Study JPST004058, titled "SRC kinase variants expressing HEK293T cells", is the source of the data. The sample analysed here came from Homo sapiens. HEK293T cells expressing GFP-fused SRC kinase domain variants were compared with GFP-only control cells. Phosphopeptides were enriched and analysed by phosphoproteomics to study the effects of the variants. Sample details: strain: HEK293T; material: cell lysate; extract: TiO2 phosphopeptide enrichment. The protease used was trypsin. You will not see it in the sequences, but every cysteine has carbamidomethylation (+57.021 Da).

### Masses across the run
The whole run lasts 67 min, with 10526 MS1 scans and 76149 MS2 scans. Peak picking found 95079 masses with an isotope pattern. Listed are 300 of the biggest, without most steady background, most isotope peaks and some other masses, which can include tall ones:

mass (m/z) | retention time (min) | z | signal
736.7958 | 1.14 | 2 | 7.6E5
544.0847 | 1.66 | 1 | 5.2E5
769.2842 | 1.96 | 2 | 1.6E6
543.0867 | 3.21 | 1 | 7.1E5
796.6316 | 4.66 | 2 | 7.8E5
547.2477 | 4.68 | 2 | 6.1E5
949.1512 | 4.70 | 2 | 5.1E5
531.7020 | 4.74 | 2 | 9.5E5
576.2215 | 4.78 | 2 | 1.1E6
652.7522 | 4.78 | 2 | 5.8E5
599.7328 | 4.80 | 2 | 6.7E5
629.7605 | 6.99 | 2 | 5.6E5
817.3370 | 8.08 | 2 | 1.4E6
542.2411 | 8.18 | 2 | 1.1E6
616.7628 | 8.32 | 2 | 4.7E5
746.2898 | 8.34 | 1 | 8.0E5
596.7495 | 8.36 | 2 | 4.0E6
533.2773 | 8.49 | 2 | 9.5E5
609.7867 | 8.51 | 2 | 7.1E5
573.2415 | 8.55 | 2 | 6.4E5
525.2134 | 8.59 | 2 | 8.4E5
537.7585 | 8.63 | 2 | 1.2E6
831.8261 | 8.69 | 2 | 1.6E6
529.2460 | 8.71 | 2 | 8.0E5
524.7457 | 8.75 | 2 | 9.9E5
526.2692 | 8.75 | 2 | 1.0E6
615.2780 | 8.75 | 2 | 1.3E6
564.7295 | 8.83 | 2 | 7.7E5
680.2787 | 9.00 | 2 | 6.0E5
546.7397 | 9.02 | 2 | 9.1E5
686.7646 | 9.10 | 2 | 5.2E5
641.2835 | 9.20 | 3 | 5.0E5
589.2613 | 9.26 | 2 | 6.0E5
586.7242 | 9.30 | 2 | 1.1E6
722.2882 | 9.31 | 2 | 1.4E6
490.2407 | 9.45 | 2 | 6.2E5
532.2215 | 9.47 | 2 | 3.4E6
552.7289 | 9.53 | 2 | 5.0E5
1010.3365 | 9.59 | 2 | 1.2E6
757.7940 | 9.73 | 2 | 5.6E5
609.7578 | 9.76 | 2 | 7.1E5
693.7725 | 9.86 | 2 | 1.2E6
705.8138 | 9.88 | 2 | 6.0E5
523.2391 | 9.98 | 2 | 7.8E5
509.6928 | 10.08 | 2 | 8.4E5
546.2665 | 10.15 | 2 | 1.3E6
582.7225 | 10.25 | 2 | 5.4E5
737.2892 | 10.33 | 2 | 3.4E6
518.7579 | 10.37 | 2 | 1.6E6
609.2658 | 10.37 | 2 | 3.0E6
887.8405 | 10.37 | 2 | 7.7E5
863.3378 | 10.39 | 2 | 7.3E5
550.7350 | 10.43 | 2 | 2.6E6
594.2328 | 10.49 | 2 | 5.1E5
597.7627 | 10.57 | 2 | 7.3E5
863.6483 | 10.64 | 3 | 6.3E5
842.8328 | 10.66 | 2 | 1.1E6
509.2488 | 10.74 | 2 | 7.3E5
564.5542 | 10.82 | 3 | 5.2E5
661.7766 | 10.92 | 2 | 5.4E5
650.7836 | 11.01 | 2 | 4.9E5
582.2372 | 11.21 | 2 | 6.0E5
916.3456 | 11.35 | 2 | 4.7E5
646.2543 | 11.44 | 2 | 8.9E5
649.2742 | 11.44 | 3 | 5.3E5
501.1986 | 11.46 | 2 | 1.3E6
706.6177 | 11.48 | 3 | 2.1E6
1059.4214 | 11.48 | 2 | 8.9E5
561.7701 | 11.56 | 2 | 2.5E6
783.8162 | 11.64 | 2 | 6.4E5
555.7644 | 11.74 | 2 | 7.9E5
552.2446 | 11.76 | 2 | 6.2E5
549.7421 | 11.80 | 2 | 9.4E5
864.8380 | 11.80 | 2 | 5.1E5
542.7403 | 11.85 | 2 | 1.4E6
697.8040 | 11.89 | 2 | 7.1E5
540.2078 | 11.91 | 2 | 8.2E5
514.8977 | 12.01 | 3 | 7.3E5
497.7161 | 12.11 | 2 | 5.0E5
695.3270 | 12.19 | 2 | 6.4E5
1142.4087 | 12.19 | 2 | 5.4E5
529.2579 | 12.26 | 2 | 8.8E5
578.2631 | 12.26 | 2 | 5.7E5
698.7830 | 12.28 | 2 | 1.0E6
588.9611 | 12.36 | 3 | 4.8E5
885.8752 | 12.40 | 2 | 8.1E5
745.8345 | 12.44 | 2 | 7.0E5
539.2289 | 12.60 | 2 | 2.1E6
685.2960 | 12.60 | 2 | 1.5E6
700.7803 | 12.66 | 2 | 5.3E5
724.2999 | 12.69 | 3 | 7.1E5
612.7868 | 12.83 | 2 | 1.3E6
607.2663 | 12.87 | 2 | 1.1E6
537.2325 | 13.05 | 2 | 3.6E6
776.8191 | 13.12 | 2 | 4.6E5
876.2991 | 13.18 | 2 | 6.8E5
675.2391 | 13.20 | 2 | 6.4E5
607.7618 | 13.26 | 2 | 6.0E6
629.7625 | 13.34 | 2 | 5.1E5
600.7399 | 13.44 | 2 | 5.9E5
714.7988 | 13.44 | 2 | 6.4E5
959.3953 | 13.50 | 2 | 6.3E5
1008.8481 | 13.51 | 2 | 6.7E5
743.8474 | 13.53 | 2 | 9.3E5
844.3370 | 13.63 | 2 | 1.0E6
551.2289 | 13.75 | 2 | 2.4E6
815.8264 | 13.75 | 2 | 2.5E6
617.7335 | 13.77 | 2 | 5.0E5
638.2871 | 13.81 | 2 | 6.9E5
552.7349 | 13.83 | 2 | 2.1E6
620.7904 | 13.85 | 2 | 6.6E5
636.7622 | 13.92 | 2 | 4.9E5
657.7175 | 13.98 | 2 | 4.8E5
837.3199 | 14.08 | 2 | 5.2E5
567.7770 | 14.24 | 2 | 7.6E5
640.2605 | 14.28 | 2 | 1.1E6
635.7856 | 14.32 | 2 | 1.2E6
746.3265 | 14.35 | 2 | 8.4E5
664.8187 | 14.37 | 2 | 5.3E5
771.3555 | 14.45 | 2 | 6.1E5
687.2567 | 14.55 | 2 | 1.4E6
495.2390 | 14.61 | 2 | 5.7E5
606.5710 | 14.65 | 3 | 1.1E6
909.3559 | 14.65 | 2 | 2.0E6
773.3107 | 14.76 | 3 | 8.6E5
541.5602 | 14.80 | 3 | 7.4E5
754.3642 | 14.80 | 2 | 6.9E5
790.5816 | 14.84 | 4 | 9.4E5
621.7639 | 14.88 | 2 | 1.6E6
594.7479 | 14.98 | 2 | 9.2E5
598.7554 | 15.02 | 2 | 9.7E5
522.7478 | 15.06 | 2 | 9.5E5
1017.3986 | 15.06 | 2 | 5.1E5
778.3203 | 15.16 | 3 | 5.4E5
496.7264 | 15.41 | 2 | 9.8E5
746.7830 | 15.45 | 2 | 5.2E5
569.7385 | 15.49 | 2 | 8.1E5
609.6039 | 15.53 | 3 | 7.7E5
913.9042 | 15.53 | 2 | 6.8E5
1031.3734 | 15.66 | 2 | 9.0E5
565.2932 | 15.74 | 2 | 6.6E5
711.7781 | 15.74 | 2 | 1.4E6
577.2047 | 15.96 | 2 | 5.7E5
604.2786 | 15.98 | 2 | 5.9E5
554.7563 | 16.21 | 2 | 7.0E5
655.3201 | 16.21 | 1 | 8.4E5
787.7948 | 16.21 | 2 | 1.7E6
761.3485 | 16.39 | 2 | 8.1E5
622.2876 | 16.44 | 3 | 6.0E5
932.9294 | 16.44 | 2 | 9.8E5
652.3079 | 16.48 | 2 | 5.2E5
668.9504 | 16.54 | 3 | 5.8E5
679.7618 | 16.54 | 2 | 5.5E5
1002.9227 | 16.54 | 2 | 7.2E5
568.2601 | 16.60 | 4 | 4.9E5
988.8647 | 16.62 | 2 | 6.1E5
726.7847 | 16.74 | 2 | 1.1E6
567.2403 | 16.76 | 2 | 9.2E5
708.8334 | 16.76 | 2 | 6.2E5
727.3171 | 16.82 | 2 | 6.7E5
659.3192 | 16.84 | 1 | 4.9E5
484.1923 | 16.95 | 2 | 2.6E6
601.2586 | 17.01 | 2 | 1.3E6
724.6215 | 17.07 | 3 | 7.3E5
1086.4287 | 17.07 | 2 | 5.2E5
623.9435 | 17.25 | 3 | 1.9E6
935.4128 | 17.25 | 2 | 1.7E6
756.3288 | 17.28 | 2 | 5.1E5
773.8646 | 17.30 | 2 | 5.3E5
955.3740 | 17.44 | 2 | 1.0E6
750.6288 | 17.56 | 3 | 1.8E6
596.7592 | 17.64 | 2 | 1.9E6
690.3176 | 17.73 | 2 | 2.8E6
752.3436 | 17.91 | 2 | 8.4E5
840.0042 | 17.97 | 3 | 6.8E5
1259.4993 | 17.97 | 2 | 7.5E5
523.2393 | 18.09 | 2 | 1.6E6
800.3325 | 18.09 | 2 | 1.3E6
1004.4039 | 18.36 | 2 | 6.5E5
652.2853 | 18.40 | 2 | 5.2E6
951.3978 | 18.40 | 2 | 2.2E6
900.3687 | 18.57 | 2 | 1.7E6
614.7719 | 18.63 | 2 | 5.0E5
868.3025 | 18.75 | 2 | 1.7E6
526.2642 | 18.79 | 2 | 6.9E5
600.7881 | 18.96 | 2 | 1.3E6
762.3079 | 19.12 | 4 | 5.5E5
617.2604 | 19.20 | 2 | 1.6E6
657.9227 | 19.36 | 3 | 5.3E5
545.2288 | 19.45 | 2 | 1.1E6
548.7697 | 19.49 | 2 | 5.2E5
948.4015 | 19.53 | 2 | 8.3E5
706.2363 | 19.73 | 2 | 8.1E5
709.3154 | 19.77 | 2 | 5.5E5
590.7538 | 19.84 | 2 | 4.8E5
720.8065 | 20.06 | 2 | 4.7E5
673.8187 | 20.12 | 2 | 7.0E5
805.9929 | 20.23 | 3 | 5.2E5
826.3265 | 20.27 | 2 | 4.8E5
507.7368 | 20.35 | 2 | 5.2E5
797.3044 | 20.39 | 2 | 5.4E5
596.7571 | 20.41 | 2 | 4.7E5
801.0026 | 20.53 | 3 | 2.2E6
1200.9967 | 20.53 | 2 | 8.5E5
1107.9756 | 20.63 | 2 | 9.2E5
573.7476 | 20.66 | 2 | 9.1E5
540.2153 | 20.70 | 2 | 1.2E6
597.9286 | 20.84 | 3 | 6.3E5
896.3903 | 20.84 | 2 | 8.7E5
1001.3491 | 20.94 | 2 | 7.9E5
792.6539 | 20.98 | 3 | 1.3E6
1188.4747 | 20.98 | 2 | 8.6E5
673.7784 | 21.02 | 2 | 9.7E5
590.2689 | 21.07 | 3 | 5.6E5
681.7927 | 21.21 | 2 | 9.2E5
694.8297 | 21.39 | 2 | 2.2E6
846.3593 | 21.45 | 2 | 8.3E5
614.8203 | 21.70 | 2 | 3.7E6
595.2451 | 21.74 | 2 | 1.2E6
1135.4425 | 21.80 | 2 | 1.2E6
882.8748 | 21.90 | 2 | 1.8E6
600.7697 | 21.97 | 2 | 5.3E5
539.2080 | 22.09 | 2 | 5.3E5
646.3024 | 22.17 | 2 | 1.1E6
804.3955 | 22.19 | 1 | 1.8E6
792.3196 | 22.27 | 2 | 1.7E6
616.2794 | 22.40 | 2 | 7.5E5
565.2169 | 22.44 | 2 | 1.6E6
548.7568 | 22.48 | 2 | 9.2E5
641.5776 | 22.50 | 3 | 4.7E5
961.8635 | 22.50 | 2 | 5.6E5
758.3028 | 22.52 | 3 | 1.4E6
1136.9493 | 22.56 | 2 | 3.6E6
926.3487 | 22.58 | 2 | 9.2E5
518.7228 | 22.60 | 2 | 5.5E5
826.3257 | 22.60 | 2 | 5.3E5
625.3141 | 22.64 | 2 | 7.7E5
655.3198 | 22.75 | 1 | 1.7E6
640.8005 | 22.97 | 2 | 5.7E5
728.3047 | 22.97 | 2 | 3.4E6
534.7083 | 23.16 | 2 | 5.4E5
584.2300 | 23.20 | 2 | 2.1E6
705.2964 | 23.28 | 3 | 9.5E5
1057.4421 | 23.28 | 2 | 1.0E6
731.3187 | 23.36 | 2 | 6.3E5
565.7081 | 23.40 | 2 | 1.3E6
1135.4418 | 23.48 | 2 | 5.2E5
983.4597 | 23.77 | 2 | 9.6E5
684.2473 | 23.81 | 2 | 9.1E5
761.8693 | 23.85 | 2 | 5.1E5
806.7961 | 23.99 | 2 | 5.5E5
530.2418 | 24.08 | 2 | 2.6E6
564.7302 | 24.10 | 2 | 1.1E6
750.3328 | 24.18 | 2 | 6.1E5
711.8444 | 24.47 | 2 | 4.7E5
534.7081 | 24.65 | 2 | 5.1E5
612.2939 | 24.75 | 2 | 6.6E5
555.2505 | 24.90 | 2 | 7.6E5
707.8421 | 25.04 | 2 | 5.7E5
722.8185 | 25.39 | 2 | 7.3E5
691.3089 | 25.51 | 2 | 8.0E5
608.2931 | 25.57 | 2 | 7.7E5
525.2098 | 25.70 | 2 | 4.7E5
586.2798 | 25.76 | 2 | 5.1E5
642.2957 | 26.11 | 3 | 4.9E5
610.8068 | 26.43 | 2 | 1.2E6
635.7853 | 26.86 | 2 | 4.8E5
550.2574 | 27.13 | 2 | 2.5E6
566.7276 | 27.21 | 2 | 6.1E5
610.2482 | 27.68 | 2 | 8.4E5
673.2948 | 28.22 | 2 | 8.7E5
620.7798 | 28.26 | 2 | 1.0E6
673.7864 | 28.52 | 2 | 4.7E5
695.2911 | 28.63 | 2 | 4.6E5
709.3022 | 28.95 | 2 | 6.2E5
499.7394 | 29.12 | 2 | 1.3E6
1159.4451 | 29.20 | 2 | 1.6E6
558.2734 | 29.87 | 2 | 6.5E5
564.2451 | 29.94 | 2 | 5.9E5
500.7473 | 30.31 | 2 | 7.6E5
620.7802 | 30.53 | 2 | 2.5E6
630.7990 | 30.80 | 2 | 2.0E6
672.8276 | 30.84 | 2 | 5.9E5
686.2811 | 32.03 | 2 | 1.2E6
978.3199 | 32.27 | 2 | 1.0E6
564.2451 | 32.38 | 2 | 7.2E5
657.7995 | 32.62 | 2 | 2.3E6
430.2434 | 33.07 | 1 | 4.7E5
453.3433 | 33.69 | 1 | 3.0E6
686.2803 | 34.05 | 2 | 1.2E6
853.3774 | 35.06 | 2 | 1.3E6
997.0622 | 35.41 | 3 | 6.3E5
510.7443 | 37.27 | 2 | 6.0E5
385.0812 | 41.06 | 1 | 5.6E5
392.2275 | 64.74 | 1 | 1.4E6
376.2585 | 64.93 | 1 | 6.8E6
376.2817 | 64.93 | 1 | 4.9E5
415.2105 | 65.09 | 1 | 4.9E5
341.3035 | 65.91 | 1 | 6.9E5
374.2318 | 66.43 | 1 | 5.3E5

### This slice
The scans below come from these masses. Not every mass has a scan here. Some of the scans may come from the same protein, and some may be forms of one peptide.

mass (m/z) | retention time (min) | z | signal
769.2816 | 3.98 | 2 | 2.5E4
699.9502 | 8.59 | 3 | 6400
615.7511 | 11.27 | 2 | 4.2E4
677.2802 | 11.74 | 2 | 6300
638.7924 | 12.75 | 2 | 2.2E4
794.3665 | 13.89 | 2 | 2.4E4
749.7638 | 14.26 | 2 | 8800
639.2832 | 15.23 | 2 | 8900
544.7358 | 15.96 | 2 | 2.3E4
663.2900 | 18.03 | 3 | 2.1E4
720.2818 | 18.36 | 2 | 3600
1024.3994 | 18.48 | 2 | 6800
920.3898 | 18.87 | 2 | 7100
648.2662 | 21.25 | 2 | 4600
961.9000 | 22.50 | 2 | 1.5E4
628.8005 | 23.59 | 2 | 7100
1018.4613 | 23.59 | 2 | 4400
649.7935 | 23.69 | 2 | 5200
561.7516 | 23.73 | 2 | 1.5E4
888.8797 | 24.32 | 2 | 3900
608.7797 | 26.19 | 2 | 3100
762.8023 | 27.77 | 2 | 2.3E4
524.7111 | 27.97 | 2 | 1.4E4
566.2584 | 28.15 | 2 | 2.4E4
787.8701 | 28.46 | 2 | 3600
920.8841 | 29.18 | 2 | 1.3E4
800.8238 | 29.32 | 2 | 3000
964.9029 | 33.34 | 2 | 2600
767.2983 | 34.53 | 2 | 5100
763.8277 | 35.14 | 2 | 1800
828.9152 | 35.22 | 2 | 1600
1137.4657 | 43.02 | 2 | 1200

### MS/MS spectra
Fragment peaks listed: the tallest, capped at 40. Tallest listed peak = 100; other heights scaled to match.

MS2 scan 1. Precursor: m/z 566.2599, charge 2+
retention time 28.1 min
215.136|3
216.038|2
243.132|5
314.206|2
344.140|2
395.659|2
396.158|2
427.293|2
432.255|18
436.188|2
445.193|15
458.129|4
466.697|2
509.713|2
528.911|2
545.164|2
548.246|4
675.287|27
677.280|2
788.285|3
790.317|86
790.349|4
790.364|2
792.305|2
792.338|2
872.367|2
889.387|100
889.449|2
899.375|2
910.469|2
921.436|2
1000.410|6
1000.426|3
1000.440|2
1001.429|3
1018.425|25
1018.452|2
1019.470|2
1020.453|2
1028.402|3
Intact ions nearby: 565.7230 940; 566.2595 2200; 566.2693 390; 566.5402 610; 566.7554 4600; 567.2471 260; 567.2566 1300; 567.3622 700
Candidates:
  LEVDY(+79.97)SIGR | firm
Protein: COP9 signalosome complex subunit 7a (COPS7A, Q9UBW8)
Assignments: 432.26 (y(4)) | 675.29 (y(5)) | 790.32 (y(6)) | 395.66 (y(6)²⁺) | 889.39 (y(7)) | 445.19 (y(7)²⁺) | 1018.43 (y(8)) | 509.71 (y(8)²⁺) | 243.13 (b(2)) | 872.37 (y(7)-NH3) | 436.19 (y(7)-H2O²⁺) | 1000.41 (y(8)-H2O) | 215.14 (a(2)) | 314.21 (a(3)) | 458.13 (internal-VDY(+79.97)) | 545.16 (internal-VDY(+79.97)S)

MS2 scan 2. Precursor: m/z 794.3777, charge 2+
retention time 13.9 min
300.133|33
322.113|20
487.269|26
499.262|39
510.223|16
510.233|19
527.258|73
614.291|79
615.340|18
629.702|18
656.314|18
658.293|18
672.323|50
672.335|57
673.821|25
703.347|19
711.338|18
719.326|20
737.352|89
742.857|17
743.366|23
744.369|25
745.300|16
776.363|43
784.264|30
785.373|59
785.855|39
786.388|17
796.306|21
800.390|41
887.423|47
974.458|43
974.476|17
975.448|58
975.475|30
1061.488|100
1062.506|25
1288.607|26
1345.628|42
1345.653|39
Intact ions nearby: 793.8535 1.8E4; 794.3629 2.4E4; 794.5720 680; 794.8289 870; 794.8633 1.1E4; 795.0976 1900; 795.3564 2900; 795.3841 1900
Candidates:
  NQGGGLSSSGAGEGQGPK | firm
Protein: Bifunctional glutamate/proline--tRNA ligase (EPRS1, P07814)
Assignments: 672.34 (y(7)) | 743.37 (y(8)) | 800.39 (y(9)) | 887.42 (y(10)) | 974.46 (y(11)) | 1061.49 (y(12)) | 1288.61 (y(15)) | 1345.63 (y(16)) | 737.35 (y(17)²⁺) | 300.13 (b(3)) | 527.26 (b(6)) | 614.29 (b(7)) | 510.23 (b(6)-NH3) | 499.26 (a(6)) | 785.37 (precursor-H2O²⁺) | 785.86 (precursor-NH3²⁺)

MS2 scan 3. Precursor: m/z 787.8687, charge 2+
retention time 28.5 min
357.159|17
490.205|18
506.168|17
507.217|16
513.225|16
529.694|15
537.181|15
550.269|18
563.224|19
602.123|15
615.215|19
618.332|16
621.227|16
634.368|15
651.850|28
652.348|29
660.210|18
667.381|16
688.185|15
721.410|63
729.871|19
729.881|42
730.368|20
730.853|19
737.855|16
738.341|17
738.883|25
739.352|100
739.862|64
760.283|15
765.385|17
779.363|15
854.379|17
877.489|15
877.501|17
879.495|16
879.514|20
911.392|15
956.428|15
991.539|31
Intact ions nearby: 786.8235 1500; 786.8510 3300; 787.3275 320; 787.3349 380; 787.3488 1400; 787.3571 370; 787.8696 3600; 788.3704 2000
Candidates:
  SSS(+79.97)ELNGVSTTSVVK | fair
  S(+79.97)SSELNGVSTTSVVK | speculative
  SS(+79.97)SELNGVSTTSVVK | speculative
The site of the modification is ambiguous.
Protein: Endophilin-A3 (SH3GL3, Q99963)
Assignments for the first candidate: 634.37 (y(6)) | 721.41 (y(7)) | 877.50 (y(9)) | 991.54 (y(10)) | 651.85 (y(13)-H3PO4²⁺) | 738.88 (precursor-H3PO4²⁺) | 779.36 (precursor-NH3²⁺) | 652.35 (y(13)-H3PO4²⁺+i)

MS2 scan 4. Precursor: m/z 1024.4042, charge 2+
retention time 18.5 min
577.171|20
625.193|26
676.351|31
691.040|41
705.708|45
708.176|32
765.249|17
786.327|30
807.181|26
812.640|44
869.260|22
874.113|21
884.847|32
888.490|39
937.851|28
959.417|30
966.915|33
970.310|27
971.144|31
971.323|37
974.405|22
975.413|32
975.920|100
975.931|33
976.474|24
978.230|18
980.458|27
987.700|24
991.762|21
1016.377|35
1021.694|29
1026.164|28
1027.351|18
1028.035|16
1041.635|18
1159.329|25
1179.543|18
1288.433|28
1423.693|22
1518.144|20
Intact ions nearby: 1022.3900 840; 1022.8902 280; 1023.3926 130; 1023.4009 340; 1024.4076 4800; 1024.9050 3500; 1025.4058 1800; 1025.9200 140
Candidates:
  GRES(+79.97)DEDTEDASETDLAK | tentative
Protein: Sin3 histone deacetylase corepressor complex component SDS3 (SUDS3, Q9H7L9), if the peptide is right
Assignments: 676.35 (y(6)) | 1179.54 (y(11)) | 625.19 (b(5)) | 869.26 (b(7)) | 970.31 (b(8)) | 975.41 (precursor-H3PO4²⁺)

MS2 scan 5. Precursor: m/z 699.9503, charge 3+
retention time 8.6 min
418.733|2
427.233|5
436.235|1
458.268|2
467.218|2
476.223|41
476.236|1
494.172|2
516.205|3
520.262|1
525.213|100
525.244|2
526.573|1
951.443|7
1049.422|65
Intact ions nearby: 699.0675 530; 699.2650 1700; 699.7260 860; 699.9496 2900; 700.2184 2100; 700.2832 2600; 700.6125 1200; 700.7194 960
Candidates: unassigned

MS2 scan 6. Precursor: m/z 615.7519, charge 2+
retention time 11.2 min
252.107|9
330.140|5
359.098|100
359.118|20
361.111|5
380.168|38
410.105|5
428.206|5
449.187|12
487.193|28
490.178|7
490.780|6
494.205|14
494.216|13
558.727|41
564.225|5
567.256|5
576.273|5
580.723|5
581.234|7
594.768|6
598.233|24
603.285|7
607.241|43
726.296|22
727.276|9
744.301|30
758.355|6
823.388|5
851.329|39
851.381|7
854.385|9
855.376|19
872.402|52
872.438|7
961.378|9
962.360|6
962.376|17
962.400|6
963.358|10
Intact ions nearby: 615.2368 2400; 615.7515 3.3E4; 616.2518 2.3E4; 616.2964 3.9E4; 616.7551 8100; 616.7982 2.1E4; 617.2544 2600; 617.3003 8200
Candidates:
  GGHQNSYKPY(+79.97) | firm
Protein: Heterogeneous nuclear ribonucleoprotein D0 (HNRNPD, Q14103)
Assignments: 359.10 (y(2)) | 487.19 (y(3)) | 851.33 (y(6)) | 558.73 (y(8)²⁺) | 252.11 (b(3)) | 380.17 (b(4)) | 494.22 (b(5)) | 581.23 (b(6)) | 744.30 (b(7)) | 872.40 (b(8)) | 961.38 (y(7)-H2O) | 962.36 (y(7)-NH3) | 726.30 (b(7)-H2O) | 727.28 (b(7)-NH3) | 854.39 (b(8)-H2O) | 855.38 (b(8)-NH3) | 607.24 (precursor-NH3²⁺) | 330.14 (internal-QNS)

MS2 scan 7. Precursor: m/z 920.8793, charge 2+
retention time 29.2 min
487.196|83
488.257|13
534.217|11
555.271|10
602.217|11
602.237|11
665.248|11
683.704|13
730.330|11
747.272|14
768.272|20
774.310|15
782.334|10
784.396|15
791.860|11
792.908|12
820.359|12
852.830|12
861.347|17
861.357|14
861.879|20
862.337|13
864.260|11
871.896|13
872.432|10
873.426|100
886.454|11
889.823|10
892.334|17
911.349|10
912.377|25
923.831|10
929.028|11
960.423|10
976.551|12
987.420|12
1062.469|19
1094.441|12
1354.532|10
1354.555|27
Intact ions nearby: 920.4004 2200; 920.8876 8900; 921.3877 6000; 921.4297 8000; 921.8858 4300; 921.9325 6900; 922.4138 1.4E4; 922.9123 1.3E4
Candidates:
  FQEEMDTVMKDPY(+79.97)K | firm
Protein: Nucleolar GTP-binding protein 2 (GNL2, Q13823)
Assignments: 487.20 (y(3)) | 602.22 (y(4)) | 730.33 (y(5)) | 861.36 (y(6)) | 960.42 (y(7)) | 534.22 (b(4)) | 665.25 (b(5)) | 1354.56 (b(11)) | 774.31 (y(12)-H2O²⁺) | 871.90 (precursor-H3PO4²⁺) | 912.38 (precursor-NH3²⁺)

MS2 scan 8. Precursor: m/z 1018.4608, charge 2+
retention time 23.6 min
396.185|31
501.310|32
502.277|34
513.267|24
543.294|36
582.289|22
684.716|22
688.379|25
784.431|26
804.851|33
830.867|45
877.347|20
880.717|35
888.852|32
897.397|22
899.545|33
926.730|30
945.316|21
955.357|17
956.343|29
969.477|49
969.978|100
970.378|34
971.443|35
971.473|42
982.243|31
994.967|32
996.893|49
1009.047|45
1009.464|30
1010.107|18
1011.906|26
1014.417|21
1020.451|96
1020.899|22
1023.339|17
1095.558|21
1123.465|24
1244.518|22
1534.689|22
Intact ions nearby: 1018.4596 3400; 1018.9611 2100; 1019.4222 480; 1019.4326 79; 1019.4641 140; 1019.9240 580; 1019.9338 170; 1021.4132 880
Candidates:
  LEDEEARGS(+79.97)GGAGALPEAAR | tentative
Protein: tRNA (guanosine(18)-2'-O)-methyltransferase TARBP1 (TARBP1, Q13395), if the peptide is right
Assignments: 543.29 (y(5)) | 784.43 (y(8)) | 897.40 (y(18)²⁺) | 1095.56 (y(13)-H3PO4) | 830.87 (y(17)-H2O²⁺) | 969.48 (precursor-H3PO4²⁺) | 1009.46 (precursor-H2O²⁺) | 969.98 (precursor-H3PO4²⁺+i)

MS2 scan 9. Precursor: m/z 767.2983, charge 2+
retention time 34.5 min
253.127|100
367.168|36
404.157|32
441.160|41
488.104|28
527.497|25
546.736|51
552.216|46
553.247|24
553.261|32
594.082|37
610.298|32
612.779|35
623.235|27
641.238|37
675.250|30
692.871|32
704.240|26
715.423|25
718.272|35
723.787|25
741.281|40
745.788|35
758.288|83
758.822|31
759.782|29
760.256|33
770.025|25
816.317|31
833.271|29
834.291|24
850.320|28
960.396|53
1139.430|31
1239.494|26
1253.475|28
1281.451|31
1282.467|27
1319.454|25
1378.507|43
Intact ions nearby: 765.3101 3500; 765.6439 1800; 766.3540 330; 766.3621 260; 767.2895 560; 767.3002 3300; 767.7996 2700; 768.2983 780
Candidates:
  S(+79.97)KDYEFMWNPH | fair
  SKDY(+79.97)EFMWNPH | speculative
The site of the modification is ambiguous.
Protein: Creatine kinase B-type (CKB, P12277)
Assignments for the first candidate: 253.13 (y(2)) | 367.17 (y(3)) | 553.25 (y(4)) | 960.40 (y(7)) | 1281.45 (b(9)) | 641.24 (b(9)²⁺) | 1378.51 (b(10)) | 833.27 (b(6)-NH3) | 758.29 (precursor-H2O²⁺)

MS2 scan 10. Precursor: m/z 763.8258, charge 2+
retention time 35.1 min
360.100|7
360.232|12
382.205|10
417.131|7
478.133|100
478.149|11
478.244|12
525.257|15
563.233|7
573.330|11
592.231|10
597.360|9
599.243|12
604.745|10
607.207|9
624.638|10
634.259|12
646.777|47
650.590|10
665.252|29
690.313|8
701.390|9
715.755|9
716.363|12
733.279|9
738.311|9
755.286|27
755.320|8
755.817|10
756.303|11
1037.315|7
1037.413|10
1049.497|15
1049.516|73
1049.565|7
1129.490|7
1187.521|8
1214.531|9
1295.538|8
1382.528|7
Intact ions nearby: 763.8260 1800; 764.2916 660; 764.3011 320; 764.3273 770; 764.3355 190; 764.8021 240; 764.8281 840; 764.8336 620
Candidates:
  SFY(+79.97)PY(+79.97)IHVVNK | tentative
Protein: Transcription factor 20 (TCF20, Q9UGU0), if the peptide is right
Assignments: 1049.52 (y(8)) | 525.26 (y(8)²⁺) | 646.78 (y(9)²⁺) | 478.13 (b(3)) | 755.32 (precursor-NH3²⁺) | 755.82 (precursor-NH3²⁺+i)

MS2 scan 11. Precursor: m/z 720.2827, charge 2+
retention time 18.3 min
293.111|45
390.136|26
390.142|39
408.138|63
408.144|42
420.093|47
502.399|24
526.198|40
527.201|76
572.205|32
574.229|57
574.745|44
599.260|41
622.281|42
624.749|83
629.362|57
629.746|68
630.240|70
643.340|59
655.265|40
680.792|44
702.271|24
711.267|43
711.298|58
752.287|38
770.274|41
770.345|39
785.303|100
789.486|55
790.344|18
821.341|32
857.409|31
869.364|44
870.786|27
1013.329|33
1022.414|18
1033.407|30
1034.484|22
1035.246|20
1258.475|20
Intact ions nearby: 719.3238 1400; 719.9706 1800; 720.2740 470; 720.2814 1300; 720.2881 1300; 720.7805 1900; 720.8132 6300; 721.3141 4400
Candidates:
  YEDYVDQHY(+79.97)K | firm
Protein: Intraflagellar transport protein 172 homolog (IFT172, Q9UG01)
Assignments: 390.14 (y(2)) | 527.20 (y(3)) | 655.27 (y(4)) | 770.27 (y(5)) | 869.36 (y(6)) | 574.23 (y(8)²⁺) | 293.11 (b(2)) | 408.14 (b(3)) | 785.30 (b(6)) | 752.29 (y(5)-H2O) | 1258.48 (y(9)-H2O) | 629.75 (y(9)-H2O²⁺) | 630.24 (y(9)-NH3²⁺) | 390.14 (b(3)-H2O) | 1033.41 (b(8)-NH3) | 711.27 (precursor-H2O²⁺)

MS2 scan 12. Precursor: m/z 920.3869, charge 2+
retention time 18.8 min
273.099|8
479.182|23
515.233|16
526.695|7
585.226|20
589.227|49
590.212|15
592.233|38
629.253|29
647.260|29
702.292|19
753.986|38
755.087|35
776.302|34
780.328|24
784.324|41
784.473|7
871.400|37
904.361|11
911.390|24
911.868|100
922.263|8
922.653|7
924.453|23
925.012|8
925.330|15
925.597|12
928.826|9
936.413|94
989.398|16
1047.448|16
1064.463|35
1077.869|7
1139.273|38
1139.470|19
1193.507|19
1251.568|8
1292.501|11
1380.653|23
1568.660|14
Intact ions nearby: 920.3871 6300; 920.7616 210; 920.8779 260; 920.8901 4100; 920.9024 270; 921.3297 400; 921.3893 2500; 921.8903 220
Candidates:
  NSATSADEQPHIGNY(+79.97)R | good
Protein: Serine/threonine-protein kinase MARK2 (MARK2, Q7KZI7)
Assignments: 702.29 (y(5)) | 936.41 (y(7)) | 1064.46 (y(8)) | 1193.51 (y(9)) | 784.32 (y(13)²⁺) | 647.26 (b(7)) | 776.30 (b(8)) | 904.36 (b(9)) | 629.25 (b(7)-H2O) | 871.40 (precursor-H3PO4²⁺) | 911.87 (precursor-NH3²⁺)

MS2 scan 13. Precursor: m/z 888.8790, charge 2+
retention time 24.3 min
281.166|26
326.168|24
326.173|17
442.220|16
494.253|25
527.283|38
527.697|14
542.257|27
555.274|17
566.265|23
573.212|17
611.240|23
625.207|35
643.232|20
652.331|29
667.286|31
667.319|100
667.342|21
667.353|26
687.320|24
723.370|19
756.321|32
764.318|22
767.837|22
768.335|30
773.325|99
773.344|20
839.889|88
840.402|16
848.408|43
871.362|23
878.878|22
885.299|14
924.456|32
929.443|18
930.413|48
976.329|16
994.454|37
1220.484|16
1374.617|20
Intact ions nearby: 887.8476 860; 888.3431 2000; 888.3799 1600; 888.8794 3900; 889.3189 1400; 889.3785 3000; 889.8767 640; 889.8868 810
Candidates:
  (+42.01)-AENSES(+79.97)LGTVPEHER | fair
  (+42.01)-AENSESLGT(+79.97)VPEHER | speculative
The site of the modification is ambiguous.
Protein: Exocyst complex component 6 (EXOC6, Q8TAG9)
Assignments for the first candidate: 667.32 (y(5)) | 924.46 (y(8)) | 667.29 (y(11)²⁺) | 767.84 (y(13)²⁺) | 573.21 (b(5)) | 839.89 (precursor-H3PO4²⁺) | 326.17 (internal-VPE) | 768.34 (y(13)²⁺+i)

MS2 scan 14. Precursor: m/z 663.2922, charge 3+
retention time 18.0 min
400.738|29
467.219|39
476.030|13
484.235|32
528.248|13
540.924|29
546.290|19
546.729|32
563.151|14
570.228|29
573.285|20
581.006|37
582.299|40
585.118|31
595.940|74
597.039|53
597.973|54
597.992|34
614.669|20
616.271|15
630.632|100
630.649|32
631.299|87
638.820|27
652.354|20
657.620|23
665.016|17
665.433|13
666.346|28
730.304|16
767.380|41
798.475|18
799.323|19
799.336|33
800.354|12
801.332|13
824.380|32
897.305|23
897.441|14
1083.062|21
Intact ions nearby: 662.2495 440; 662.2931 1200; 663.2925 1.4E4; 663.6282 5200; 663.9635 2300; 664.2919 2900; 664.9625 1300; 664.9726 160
Candidates:
  SDQRENS(+79.97)PVQSIRS(+79.97)PK | fair
  SDQRENS(+79.97)PVQS(+79.97)IRSPK | speculative
The site of the modification is ambiguous.
Protein: Treslin (TICRR, Q7Z2Z1)
Assignments for the first candidate: 767.38 (y(6)) | 546.29 (y(9)²⁺) | 595.94 (y(14)³⁺) | 616.27 (b(5)) | 730.30 (b(6)) | 897.31 (b(7)) | 799.34 (b(7)-H3PO4) | 630.63 (precursor-H3PO4³⁺) | 657.62 (precursor-NH3³⁺) | 528.25 (internal-QREN)

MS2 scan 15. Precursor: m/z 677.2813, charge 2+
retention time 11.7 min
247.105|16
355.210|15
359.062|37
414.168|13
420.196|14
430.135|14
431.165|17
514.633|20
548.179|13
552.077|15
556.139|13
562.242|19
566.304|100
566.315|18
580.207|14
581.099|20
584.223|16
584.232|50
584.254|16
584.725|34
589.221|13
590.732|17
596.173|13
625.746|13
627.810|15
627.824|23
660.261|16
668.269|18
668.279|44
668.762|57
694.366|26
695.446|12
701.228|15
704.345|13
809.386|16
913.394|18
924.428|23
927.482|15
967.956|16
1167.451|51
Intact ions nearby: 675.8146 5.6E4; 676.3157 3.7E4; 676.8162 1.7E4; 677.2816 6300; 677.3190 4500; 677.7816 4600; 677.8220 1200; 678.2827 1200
Candidates:
  SVY(+79.97)DDQPNAHK | firm
Protein: Exocyst complex component 6 (EXOC6, Q8TAG9)
Assignments: 355.21 (y(3)) | 566.30 (y(5)) | 694.37 (y(6)) | 809.39 (y(7)) | 924.43 (y(8)) | 1167.45 (y(9)) | 584.22 (y(9)²⁺) | 430.14 (b(3)) | 668.27 (precursor-H2O²⁺) | 668.76 (precursor-NH3²⁺)

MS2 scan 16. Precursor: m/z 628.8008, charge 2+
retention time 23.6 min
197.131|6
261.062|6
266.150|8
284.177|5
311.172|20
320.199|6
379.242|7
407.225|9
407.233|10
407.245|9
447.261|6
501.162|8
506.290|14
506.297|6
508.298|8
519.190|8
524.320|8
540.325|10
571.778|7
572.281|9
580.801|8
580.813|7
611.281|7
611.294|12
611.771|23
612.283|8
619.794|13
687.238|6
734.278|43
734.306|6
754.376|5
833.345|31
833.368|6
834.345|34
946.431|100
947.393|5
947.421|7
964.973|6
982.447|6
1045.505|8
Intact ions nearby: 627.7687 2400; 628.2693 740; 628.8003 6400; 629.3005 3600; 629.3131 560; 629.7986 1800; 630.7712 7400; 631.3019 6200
Candidates:
  NPVLVSQY(+79.97)EK | firm
Protein: Archaemetzincin-2 (AMZ2, Q86W34)
Assignments: 519.19 (y(3)) | 734.28 (y(5)) | 833.35 (y(6)) | 946.43 (y(7)) | 1045.51 (y(8)) | 571.78 (y(9)²⁺) | 311.17 (b(3)) | 407.23 (b(4)-NH3) | 506.30 (b(5)-NH3) | 619.79 (precursor-H2O²⁺) | 197.13 (internal-PV) | 572.28 (y(9)²⁺+i)

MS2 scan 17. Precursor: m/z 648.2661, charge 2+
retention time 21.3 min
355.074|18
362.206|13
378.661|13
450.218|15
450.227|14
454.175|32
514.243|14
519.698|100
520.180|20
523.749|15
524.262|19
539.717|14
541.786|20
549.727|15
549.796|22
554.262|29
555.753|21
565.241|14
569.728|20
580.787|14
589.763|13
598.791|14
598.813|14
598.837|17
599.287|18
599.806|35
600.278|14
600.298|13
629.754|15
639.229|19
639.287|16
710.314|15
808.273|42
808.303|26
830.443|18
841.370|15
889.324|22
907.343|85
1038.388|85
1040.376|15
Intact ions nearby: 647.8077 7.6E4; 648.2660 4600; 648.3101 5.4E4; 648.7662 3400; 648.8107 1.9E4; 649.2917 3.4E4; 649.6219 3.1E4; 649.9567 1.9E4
Candidates:
  ASVMVY(+79.97)DDTSK | firm
Protein: Ena/VASP-like protein (EVL, Q9UI08)
Assignments: 450.22 (y(4)) | 565.24 (y(5)) | 808.27 (y(6)) | 907.34 (y(7)) | 454.18 (y(7)²⁺) | 1038.39 (y(8)) | 519.70 (y(8)²⁺) | 889.32 (y(7)-H2O)

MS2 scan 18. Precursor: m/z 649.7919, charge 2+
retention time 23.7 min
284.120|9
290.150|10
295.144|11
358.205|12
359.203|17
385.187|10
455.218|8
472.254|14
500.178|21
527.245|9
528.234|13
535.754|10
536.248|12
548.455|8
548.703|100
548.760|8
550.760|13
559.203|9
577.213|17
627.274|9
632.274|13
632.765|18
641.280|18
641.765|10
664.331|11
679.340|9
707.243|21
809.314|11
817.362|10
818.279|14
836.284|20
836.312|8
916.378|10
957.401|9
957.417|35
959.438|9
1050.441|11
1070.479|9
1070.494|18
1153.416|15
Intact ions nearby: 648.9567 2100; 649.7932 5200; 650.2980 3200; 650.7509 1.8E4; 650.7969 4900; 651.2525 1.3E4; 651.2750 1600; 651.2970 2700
Candidates:
  NNIY(+79.97)ELNPNK | good
Protein: Bromodomain and WD repeat-containing protein 1 (BRWD1, Q9NSI6)
Assignments: 358.21 (y(3)) | 472.25 (y(4)) | 957.40 (y(7)) | 1070.49 (y(8)) | 535.75 (y(8)²⁺) | 455.22 (y(4)-NH3) | 527.25 (y(8)-NH3²⁺) | 809.31 (b(6)-H2O) | 641.28 (precursor-NH3²⁺)

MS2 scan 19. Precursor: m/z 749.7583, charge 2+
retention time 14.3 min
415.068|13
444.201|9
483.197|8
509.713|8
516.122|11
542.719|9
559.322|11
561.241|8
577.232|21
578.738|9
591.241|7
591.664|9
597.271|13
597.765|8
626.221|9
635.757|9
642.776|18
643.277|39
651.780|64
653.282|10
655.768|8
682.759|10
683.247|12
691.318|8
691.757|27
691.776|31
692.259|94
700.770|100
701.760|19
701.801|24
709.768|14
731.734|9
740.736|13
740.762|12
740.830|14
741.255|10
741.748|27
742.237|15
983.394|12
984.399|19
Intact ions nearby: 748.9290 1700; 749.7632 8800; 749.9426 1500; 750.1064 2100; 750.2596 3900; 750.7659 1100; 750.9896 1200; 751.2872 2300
Candidates:
  CSS(+79.97)TPCS(+79.97)PMRR | fair
  CSST(+79.97)PCS(+79.97)PMRR | speculative
The site of the modification is ambiguous.
Protein: Macrophage immunometabolism regulator (MACIR, Q96GV9)
Assignments for the first candidate: 559.32 (y(4)) | 983.39 (y(7)) | 542.72 (y(8)²⁺) | 626.22 (y(9)²⁺) | 415.07 (b(3)) | 516.12 (b(4)) | 483.20 (y(7)-H2O²⁺) | 577.23 (y(9)-H3PO4²⁺) | 700.77 (precursor-H3PO4²⁺) | 740.76 (precursor-H2O²⁺) | 741.26 (precursor-NH3²⁺)

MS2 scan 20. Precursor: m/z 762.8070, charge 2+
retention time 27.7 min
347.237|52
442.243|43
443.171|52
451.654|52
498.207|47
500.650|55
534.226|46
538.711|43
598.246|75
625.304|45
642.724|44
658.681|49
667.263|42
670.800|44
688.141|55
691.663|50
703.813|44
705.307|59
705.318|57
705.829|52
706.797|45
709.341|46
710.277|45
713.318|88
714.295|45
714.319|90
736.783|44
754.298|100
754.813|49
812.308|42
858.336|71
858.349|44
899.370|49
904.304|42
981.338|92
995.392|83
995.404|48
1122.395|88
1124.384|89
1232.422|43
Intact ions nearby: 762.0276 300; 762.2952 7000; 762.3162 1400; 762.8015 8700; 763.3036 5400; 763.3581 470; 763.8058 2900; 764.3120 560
Candidates:
  DVDEAHY(+79.97)AYSFK | good
Protein: Transcription elongation factor SPT6 (SUPT6H, Q7KZ85)
Assignments: 858.35 (y(6)) | 995.40 (y(7)) | 498.21 (y(7)²⁺) | 598.25 (y(9)²⁺) | 667.26 (b(6)) | 981.34 (b(8)) | 754.30 (precursor-NH3²⁺)

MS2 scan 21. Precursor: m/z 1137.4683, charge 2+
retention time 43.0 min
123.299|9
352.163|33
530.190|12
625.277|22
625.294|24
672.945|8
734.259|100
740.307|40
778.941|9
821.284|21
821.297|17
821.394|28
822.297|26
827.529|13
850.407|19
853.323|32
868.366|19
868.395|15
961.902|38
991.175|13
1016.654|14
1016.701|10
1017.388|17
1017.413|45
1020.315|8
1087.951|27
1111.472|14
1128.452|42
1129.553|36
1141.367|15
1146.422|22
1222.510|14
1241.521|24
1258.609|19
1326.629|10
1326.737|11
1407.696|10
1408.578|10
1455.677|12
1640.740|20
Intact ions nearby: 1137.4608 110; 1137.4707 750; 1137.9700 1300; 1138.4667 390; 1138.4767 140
Candidates:
  GFFICDQPYEPVSPY(+79.97)SCK | good
Protein: Bifunctional glutamate/proline--tRNA ligase (EPRS1, P07814)
Assignments: 734.26 (y(5)) | 821.28 (y(6)) | 1017.41 (y(8)) | 961.90 (y(15)²⁺) | 352.16 (b(3)) | 625.28 (b(5)) | 740.31 (b(6)) | 868.37 (b(7)) | 1111.47 (b(9)-NH3) | 1128.45 (precursor-H2O²⁺)

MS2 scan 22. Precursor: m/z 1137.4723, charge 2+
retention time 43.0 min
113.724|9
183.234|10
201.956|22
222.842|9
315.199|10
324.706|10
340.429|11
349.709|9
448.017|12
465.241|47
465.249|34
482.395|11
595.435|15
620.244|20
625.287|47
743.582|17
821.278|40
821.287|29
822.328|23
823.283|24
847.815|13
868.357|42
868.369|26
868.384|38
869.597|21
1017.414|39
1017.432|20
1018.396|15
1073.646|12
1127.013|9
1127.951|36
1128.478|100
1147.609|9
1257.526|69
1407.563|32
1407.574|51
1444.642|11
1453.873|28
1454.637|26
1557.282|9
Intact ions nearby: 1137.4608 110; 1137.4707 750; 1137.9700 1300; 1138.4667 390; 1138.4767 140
Same precursor as scan 21 and at about the same time. The peaks in common include that scan's b(5), b(7), y(6) and y(8).
Candidates:
  GFFICDQPYEPVSPY(+79.97)SCK | tentative
  GFFICDQPYEPVS(+79.97)PYSCK | speculative
  GFFICDQPYEPVSPYS(+79.97)CK | speculative
The site of the modification is ambiguous.
Protein: Bifunctional glutamate/proline--tRNA ligase (EPRS1, P07814)
Assignments for the first candidate: 821.29 (y(6)) | 1017.41 (y(8)) | 465.25 (b(4)) | 625.29 (b(5)) | 868.37 (b(7)) | 1128.48 (b(9)) | 1257.53 (b(10))

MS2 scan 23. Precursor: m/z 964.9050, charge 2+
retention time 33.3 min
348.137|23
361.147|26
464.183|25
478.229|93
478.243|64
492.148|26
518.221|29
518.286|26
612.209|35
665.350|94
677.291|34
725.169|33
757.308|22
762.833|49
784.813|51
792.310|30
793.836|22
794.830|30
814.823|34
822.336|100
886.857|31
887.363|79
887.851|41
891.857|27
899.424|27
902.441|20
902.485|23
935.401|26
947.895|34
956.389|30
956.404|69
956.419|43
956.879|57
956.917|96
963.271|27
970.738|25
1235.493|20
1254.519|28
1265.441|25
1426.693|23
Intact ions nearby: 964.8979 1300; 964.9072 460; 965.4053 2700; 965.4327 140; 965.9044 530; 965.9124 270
Candidates:
  GVEGYGNDQT(+79.97)YFEEIK | fair
  GVEGYGNDQTY(+79.97)FEEIK | speculative
The site of the modification is ambiguous.
Protein: Transcription elongation factor SPT6 (SUPT6H, Q7KZ85)
Assignments for the first candidate: 518.29 (y(4)) | 665.35 (y(5)) | 793.84 (y(12)²⁺) | 822.34 (y(13)²⁺) | 886.86 (y(14)²⁺) | 677.29 (b(7)) | 792.31 (b(8)) | 1235.49 (y(9)-NH3) | 784.81 (y(12)-H2O²⁺) | 956.39 (precursor-NH3²⁺)

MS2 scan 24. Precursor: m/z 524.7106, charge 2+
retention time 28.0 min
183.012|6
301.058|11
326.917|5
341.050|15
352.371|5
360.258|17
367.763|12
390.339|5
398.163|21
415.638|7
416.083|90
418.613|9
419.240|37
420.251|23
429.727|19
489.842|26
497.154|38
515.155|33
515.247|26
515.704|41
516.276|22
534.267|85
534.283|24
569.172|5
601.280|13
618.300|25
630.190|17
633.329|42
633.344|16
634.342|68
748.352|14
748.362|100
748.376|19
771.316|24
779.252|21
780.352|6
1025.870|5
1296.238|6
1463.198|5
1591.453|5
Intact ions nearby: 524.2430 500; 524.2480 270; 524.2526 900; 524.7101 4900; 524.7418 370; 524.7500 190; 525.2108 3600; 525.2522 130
Candidates:
  GY(+79.97)DVDFPR | firm
Protein: Glutamine--fructose-6-phosphate aminotransferase [isomerizing] 1 (GFPT1, Q06210) (or a close relative)
Assignments: 419.24 (y(3)) | 534.27 (y(4)) | 633.33 (y(5)) | 748.36 (y(6)) | 301.06 (b(2)) | 416.08 (b(3)) | 515.16 (b(4)) | 630.19 (b(5)) | 515.70 (precursor-H2O²⁺)

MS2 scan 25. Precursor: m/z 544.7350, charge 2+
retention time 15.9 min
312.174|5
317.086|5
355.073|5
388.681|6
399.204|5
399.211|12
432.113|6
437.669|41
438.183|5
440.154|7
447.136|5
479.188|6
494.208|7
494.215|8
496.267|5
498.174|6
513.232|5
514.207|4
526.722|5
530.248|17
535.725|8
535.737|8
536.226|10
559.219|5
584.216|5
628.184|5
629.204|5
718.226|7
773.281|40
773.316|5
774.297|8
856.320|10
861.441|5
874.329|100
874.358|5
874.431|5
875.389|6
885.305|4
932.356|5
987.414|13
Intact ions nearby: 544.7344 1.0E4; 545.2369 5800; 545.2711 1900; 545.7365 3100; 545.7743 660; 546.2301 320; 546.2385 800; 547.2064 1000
Candidates:
  TLTY(+79.97)MSHR | firm
Protein: Polycomb protein SUZ12 (SUZ12, Q15022)
Assignments: 399.21 (y(3)) | 530.25 (y(4)) | 773.28 (y(5)) | 874.33 (y(6)) | 437.67 (y(6)²⁺) | 987.41 (y(7)) | 494.21 (y(7)²⁺) | 559.22 (b(4)) | 856.32 (y(6)-H2O) | 535.73 (precursor-H2O²⁺) | 536.23 (precursor-NH3²⁺)

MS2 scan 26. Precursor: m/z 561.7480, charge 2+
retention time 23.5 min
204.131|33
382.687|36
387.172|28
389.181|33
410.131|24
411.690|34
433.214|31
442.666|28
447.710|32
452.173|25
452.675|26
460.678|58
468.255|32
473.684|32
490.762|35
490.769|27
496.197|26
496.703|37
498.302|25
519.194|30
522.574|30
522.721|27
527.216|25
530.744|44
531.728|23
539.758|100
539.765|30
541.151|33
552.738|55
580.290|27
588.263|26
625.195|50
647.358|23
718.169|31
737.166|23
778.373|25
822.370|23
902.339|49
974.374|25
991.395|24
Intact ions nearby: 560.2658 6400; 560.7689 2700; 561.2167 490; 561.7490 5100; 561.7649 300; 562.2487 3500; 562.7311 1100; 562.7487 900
Candidates:
  GEDRS(+79.97)PPTAL | good
Protein: MAP kinase-interacting serine/threonine-protein kinase 1 (MKNK1, Q9BUB5)
Assignments: 498.30 (y(5)) | 625.20 (b(5)) | 460.68 (b(8)²⁺) | 991.40 (b(9)) | 496.20 (b(9)²⁺) | 527.22 (b(5)-H3PO4) | 822.37 (b(8)-H3PO4) | 902.34 (b(8)-H2O) | 411.69 (b(8)-H3PO4²⁺) | 452.17 (b(8)-NH3²⁺) | 974.37 (b(9)-NH3) | 552.74 (precursor-H2O²⁺) | 452.68 (b(8)-NH3²⁺+i)

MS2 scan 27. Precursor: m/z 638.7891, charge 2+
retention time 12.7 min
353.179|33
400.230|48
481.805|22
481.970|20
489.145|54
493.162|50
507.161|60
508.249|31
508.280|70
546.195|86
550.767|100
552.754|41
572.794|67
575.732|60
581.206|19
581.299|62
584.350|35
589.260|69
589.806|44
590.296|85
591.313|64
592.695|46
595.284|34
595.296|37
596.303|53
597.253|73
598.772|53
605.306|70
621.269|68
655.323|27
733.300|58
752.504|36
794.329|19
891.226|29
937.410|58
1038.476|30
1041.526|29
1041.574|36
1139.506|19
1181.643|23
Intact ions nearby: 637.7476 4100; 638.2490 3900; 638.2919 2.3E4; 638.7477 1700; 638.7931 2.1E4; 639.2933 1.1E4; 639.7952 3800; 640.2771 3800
Candidates:
  HTTSVS(+79.97)PSPAGR | tentative
  HTTSVSPS(+79.97)PAGR | speculative
  HTTS(+79.97)VSPSPAGR | speculative
The site of the modification is ambiguous.
Protein: Dedicator of cytokinesis protein 4 (DOCK4, Q8N1I0)
Assignments for the first candidate: 400.23 (y(4)) | 937.41 (y(9)) | 1038.48 (y(10)) | 1139.51 (y(11)) | 733.30 (y(7)-H2O) | 1041.53 (y(11)-H3PO4) | 508.25 (b(5)-H2O) | 595.28 (b(6)-H3PO4) | 589.81 (precursor-H3PO4²⁺)

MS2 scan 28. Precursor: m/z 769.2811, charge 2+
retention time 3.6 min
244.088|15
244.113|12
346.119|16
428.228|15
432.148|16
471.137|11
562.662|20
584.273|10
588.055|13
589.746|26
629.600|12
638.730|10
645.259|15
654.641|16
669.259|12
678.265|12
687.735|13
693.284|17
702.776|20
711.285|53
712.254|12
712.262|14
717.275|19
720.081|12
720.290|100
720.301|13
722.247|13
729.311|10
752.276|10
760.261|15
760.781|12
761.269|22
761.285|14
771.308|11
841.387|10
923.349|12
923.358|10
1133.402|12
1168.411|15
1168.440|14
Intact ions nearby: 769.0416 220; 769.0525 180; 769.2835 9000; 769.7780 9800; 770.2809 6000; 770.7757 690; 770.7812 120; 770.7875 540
Candidates:
  NEEDEGHSNSS(+79.97)PR | fair
  NEEDEGHSNS(+79.97)SPR | speculative
  NEEDEGHS(+79.97)NSSPR | speculative
The site of the modification is ambiguous.
Protein: Heterogeneous nuclear ribonucleoprotein D0 (HNRNPD, Q14103)
Assignments for the first candidate: 712.26 (y(12)²⁺) | 244.09 (b(2)) | 428.23 (y(4)-H3PO4) | 638.73 (y(11)-H2O²⁺) | 471.14 (b(4)-NH3) | 1168.41 (b(11)-H3PO4) | 720.29 (precursor-H3PO4²⁺) | 760.26 (precursor-H2O²⁺) | 760.78 (precursor-NH3²⁺) | 761.29 (precursor-NH3²⁺+i)

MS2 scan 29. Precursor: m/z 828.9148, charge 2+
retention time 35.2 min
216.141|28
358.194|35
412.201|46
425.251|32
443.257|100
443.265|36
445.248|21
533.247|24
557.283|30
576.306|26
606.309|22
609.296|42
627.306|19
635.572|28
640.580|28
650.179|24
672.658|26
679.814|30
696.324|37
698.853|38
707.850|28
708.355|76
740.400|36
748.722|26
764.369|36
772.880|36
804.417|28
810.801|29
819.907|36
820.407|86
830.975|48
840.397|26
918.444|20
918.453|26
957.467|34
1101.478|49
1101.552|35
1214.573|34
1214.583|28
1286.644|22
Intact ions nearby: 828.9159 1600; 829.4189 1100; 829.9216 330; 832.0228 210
Candidates:
  LEQGQAIDDLMPAQK | good
Protein: Creatine kinase B-type (CKB, P12277)
Assignments: 443.27 (y(4)) | 1101.55 (y(10)) | 1286.64 (y(12)) | 707.85 (y(13)²⁺) | 627.31 (b(6)) | 740.40 (b(7)) | 1214.57 (b(11)) | 425.25 (y(4)-H2O) | 557.28 (y(5)-NH3) | 606.31 (y(11)-H2O²⁺) | 698.85 (y(13)-H2O²⁺) | 609.30 (b(6)-H2O) | 819.91 (precursor-H2O²⁺) | 820.41 (precursor-NH3²⁺)

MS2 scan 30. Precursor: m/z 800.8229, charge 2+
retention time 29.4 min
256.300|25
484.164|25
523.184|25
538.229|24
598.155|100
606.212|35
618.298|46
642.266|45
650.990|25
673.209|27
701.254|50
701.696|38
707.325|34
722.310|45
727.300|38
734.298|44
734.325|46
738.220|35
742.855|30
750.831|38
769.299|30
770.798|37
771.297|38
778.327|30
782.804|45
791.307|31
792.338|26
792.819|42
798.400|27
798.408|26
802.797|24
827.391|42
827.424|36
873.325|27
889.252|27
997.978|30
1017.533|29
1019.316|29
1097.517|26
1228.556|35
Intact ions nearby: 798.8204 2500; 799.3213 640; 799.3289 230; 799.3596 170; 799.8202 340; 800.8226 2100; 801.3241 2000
Candidates:
  EY(+79.97)GGEGTDFYQVR | good
Protein: Intraflagellar transport protein 172 homolog (IFT172, Q9UG01)
Assignments: 827.39 (y(6)) | 1228.56 (y(11)) | 889.25 (b(8)) | 727.30 (y(12)-H2O²⁺) | 598.16 (b(5)-H2O)

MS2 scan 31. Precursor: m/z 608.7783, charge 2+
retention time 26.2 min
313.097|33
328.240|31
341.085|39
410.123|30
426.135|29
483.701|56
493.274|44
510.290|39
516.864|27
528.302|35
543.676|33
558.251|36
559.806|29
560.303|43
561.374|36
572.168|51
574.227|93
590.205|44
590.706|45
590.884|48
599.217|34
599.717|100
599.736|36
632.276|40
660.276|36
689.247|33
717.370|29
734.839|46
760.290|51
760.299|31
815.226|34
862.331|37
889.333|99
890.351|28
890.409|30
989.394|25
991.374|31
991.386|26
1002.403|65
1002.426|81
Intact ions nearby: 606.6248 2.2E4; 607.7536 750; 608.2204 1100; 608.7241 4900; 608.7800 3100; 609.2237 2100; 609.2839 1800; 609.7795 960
Candidates:
  TLLEADPY(+79.97)SK | firm
Protein: Serine-protein kinase ATM (ATM, Q13315)
Assignments: 574.23 (y(4)) | 689.25 (y(5)) | 760.29 (y(6)) | 889.33 (y(7)) | 1002.43 (y(8)) | 558.25 (y(9)²⁺) | 528.30 (b(5)) | 510.29 (b(5)-H2O)

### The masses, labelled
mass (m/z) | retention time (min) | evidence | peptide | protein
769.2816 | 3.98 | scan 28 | NEEDEGHSNSS(+79.97)PR (site uncertain) | HNRNPD
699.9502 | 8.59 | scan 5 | unknown | -
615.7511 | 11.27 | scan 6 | GGHQNSYKPY(+79.97) | HNRNPD
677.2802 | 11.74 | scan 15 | SVY(+79.97)DDQPNAHK | EXOC6
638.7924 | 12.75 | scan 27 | HTTSVS(+79.97)PSPAGR (site uncertain) | DOCK4
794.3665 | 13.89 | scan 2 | NQGGGLSSSGAGEGQGPK | EPRS1
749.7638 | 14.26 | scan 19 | CSS(+79.97)TPCS(+79.97)PMRR (site uncertain) | MACIR
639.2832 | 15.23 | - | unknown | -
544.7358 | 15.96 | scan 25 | TLTY(+79.97)MSHR | SUZ12
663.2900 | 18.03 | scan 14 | SDQRENS(+79.97)PVQSIRS(+79.97)PK (site uncertain) | TICRR
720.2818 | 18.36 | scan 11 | YEDYVDQHY(+79.97)K | IFT172
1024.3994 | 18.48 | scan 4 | GRES(+79.97)DEDTEDASETDLAK (uncertain) | SUDS3, if the peptide is right
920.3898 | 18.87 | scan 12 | NSATSADEQPHIGNY(+79.97)R | MARK2
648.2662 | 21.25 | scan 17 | ASVMVY(+79.97)DDTSK | EVL
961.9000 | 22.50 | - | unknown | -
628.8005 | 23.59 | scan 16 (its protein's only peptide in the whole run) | NPVLVSQY(+79.97)EK | AMZ2 (rests on one peptide)
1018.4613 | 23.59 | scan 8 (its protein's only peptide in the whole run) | LEDEEARGS(+79.97)GGAGALPEAAR (uncertain) | TARBP1, if the peptide is right (rests on one peptide)
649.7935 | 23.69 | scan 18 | NNIY(+79.97)ELNPNK | BRWD1
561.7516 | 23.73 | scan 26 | GEDRS(+79.97)PPTAL | MKNK1
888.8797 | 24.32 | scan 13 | (+42.01)-AENSES(+79.97)LGTVPEHER (site uncertain) | EXOC6
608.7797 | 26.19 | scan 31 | TLLEADPY(+79.97)SK | ATM
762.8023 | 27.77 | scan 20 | DVDEAHY(+79.97)AYSFK | SUPT6H
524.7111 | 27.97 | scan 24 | GY(+79.97)DVDFPR | GFPT1 (or a close relative)
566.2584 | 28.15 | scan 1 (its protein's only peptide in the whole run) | LEVDY(+79.97)SIGR | COPS7A (rests on one peptide)
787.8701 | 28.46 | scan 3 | SSS(+79.97)ELNGVSTTSVVK (site uncertain) | SH3GL3
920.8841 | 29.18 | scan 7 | FQEEMDTVMKDPY(+79.97)K | GNL2
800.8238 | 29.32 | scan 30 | EY(+79.97)GGEGTDFYQVR | IFT172
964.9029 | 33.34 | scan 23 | GVEGYGNDQT(+79.97)YFEEIK (site uncertain) | SUPT6H
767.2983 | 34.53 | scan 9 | S(+79.97)KDYEFMWNPH (site uncertain) | CKB
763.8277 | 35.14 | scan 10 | SFY(+79.97)PY(+79.97)IHVVNK (uncertain) | TCF20, if the peptide is right
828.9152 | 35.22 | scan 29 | LEQGQAIDDLMPAQK | CKB
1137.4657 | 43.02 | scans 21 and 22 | GFFICDQPYEPVSPY(+79.97)SCK | EPRS1

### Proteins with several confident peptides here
- Scans 2, 21 and 22: 2 peptides of Bifunctional glutamate/proline--tRNA ligase (EPRS1, P07814). These scans cover residues 676-693 and 992-1009 of its 1512 residues.
- Scans 6 and 28: 2 peptides of Heterogeneous nuclear ribonucleoprotein D0 (HNRNPD, Q14103). These scans cover residues 73-85 and 346-355 of its 355 residues.
- Scans 9 and 29: 2 peptides of Creatine kinase B-type (CKB, P12277). These scans cover residues 266-276 and 367-381 of its 381 residues.
- Scans 11 and 30: 2 peptides of Intraflagellar transport protein 172 homolog (IFT172, Q9UG01). These scans cover residues 673-685 and 1388-1397 of its 1749 residues.
- Scans 13 and 15: 2 peptides of Exocyst complex component 6 (EXOC6, Q8TAG9). These scans cover residues 2-16 and 35-45 of its 804 residues.
- Scans 20 and 23: 2 peptides of Transcription elongation factor SPT6 (SUPT6H, Q7KZ85). These scans cover residues 627-638 and 675-690 of its 1726 residues.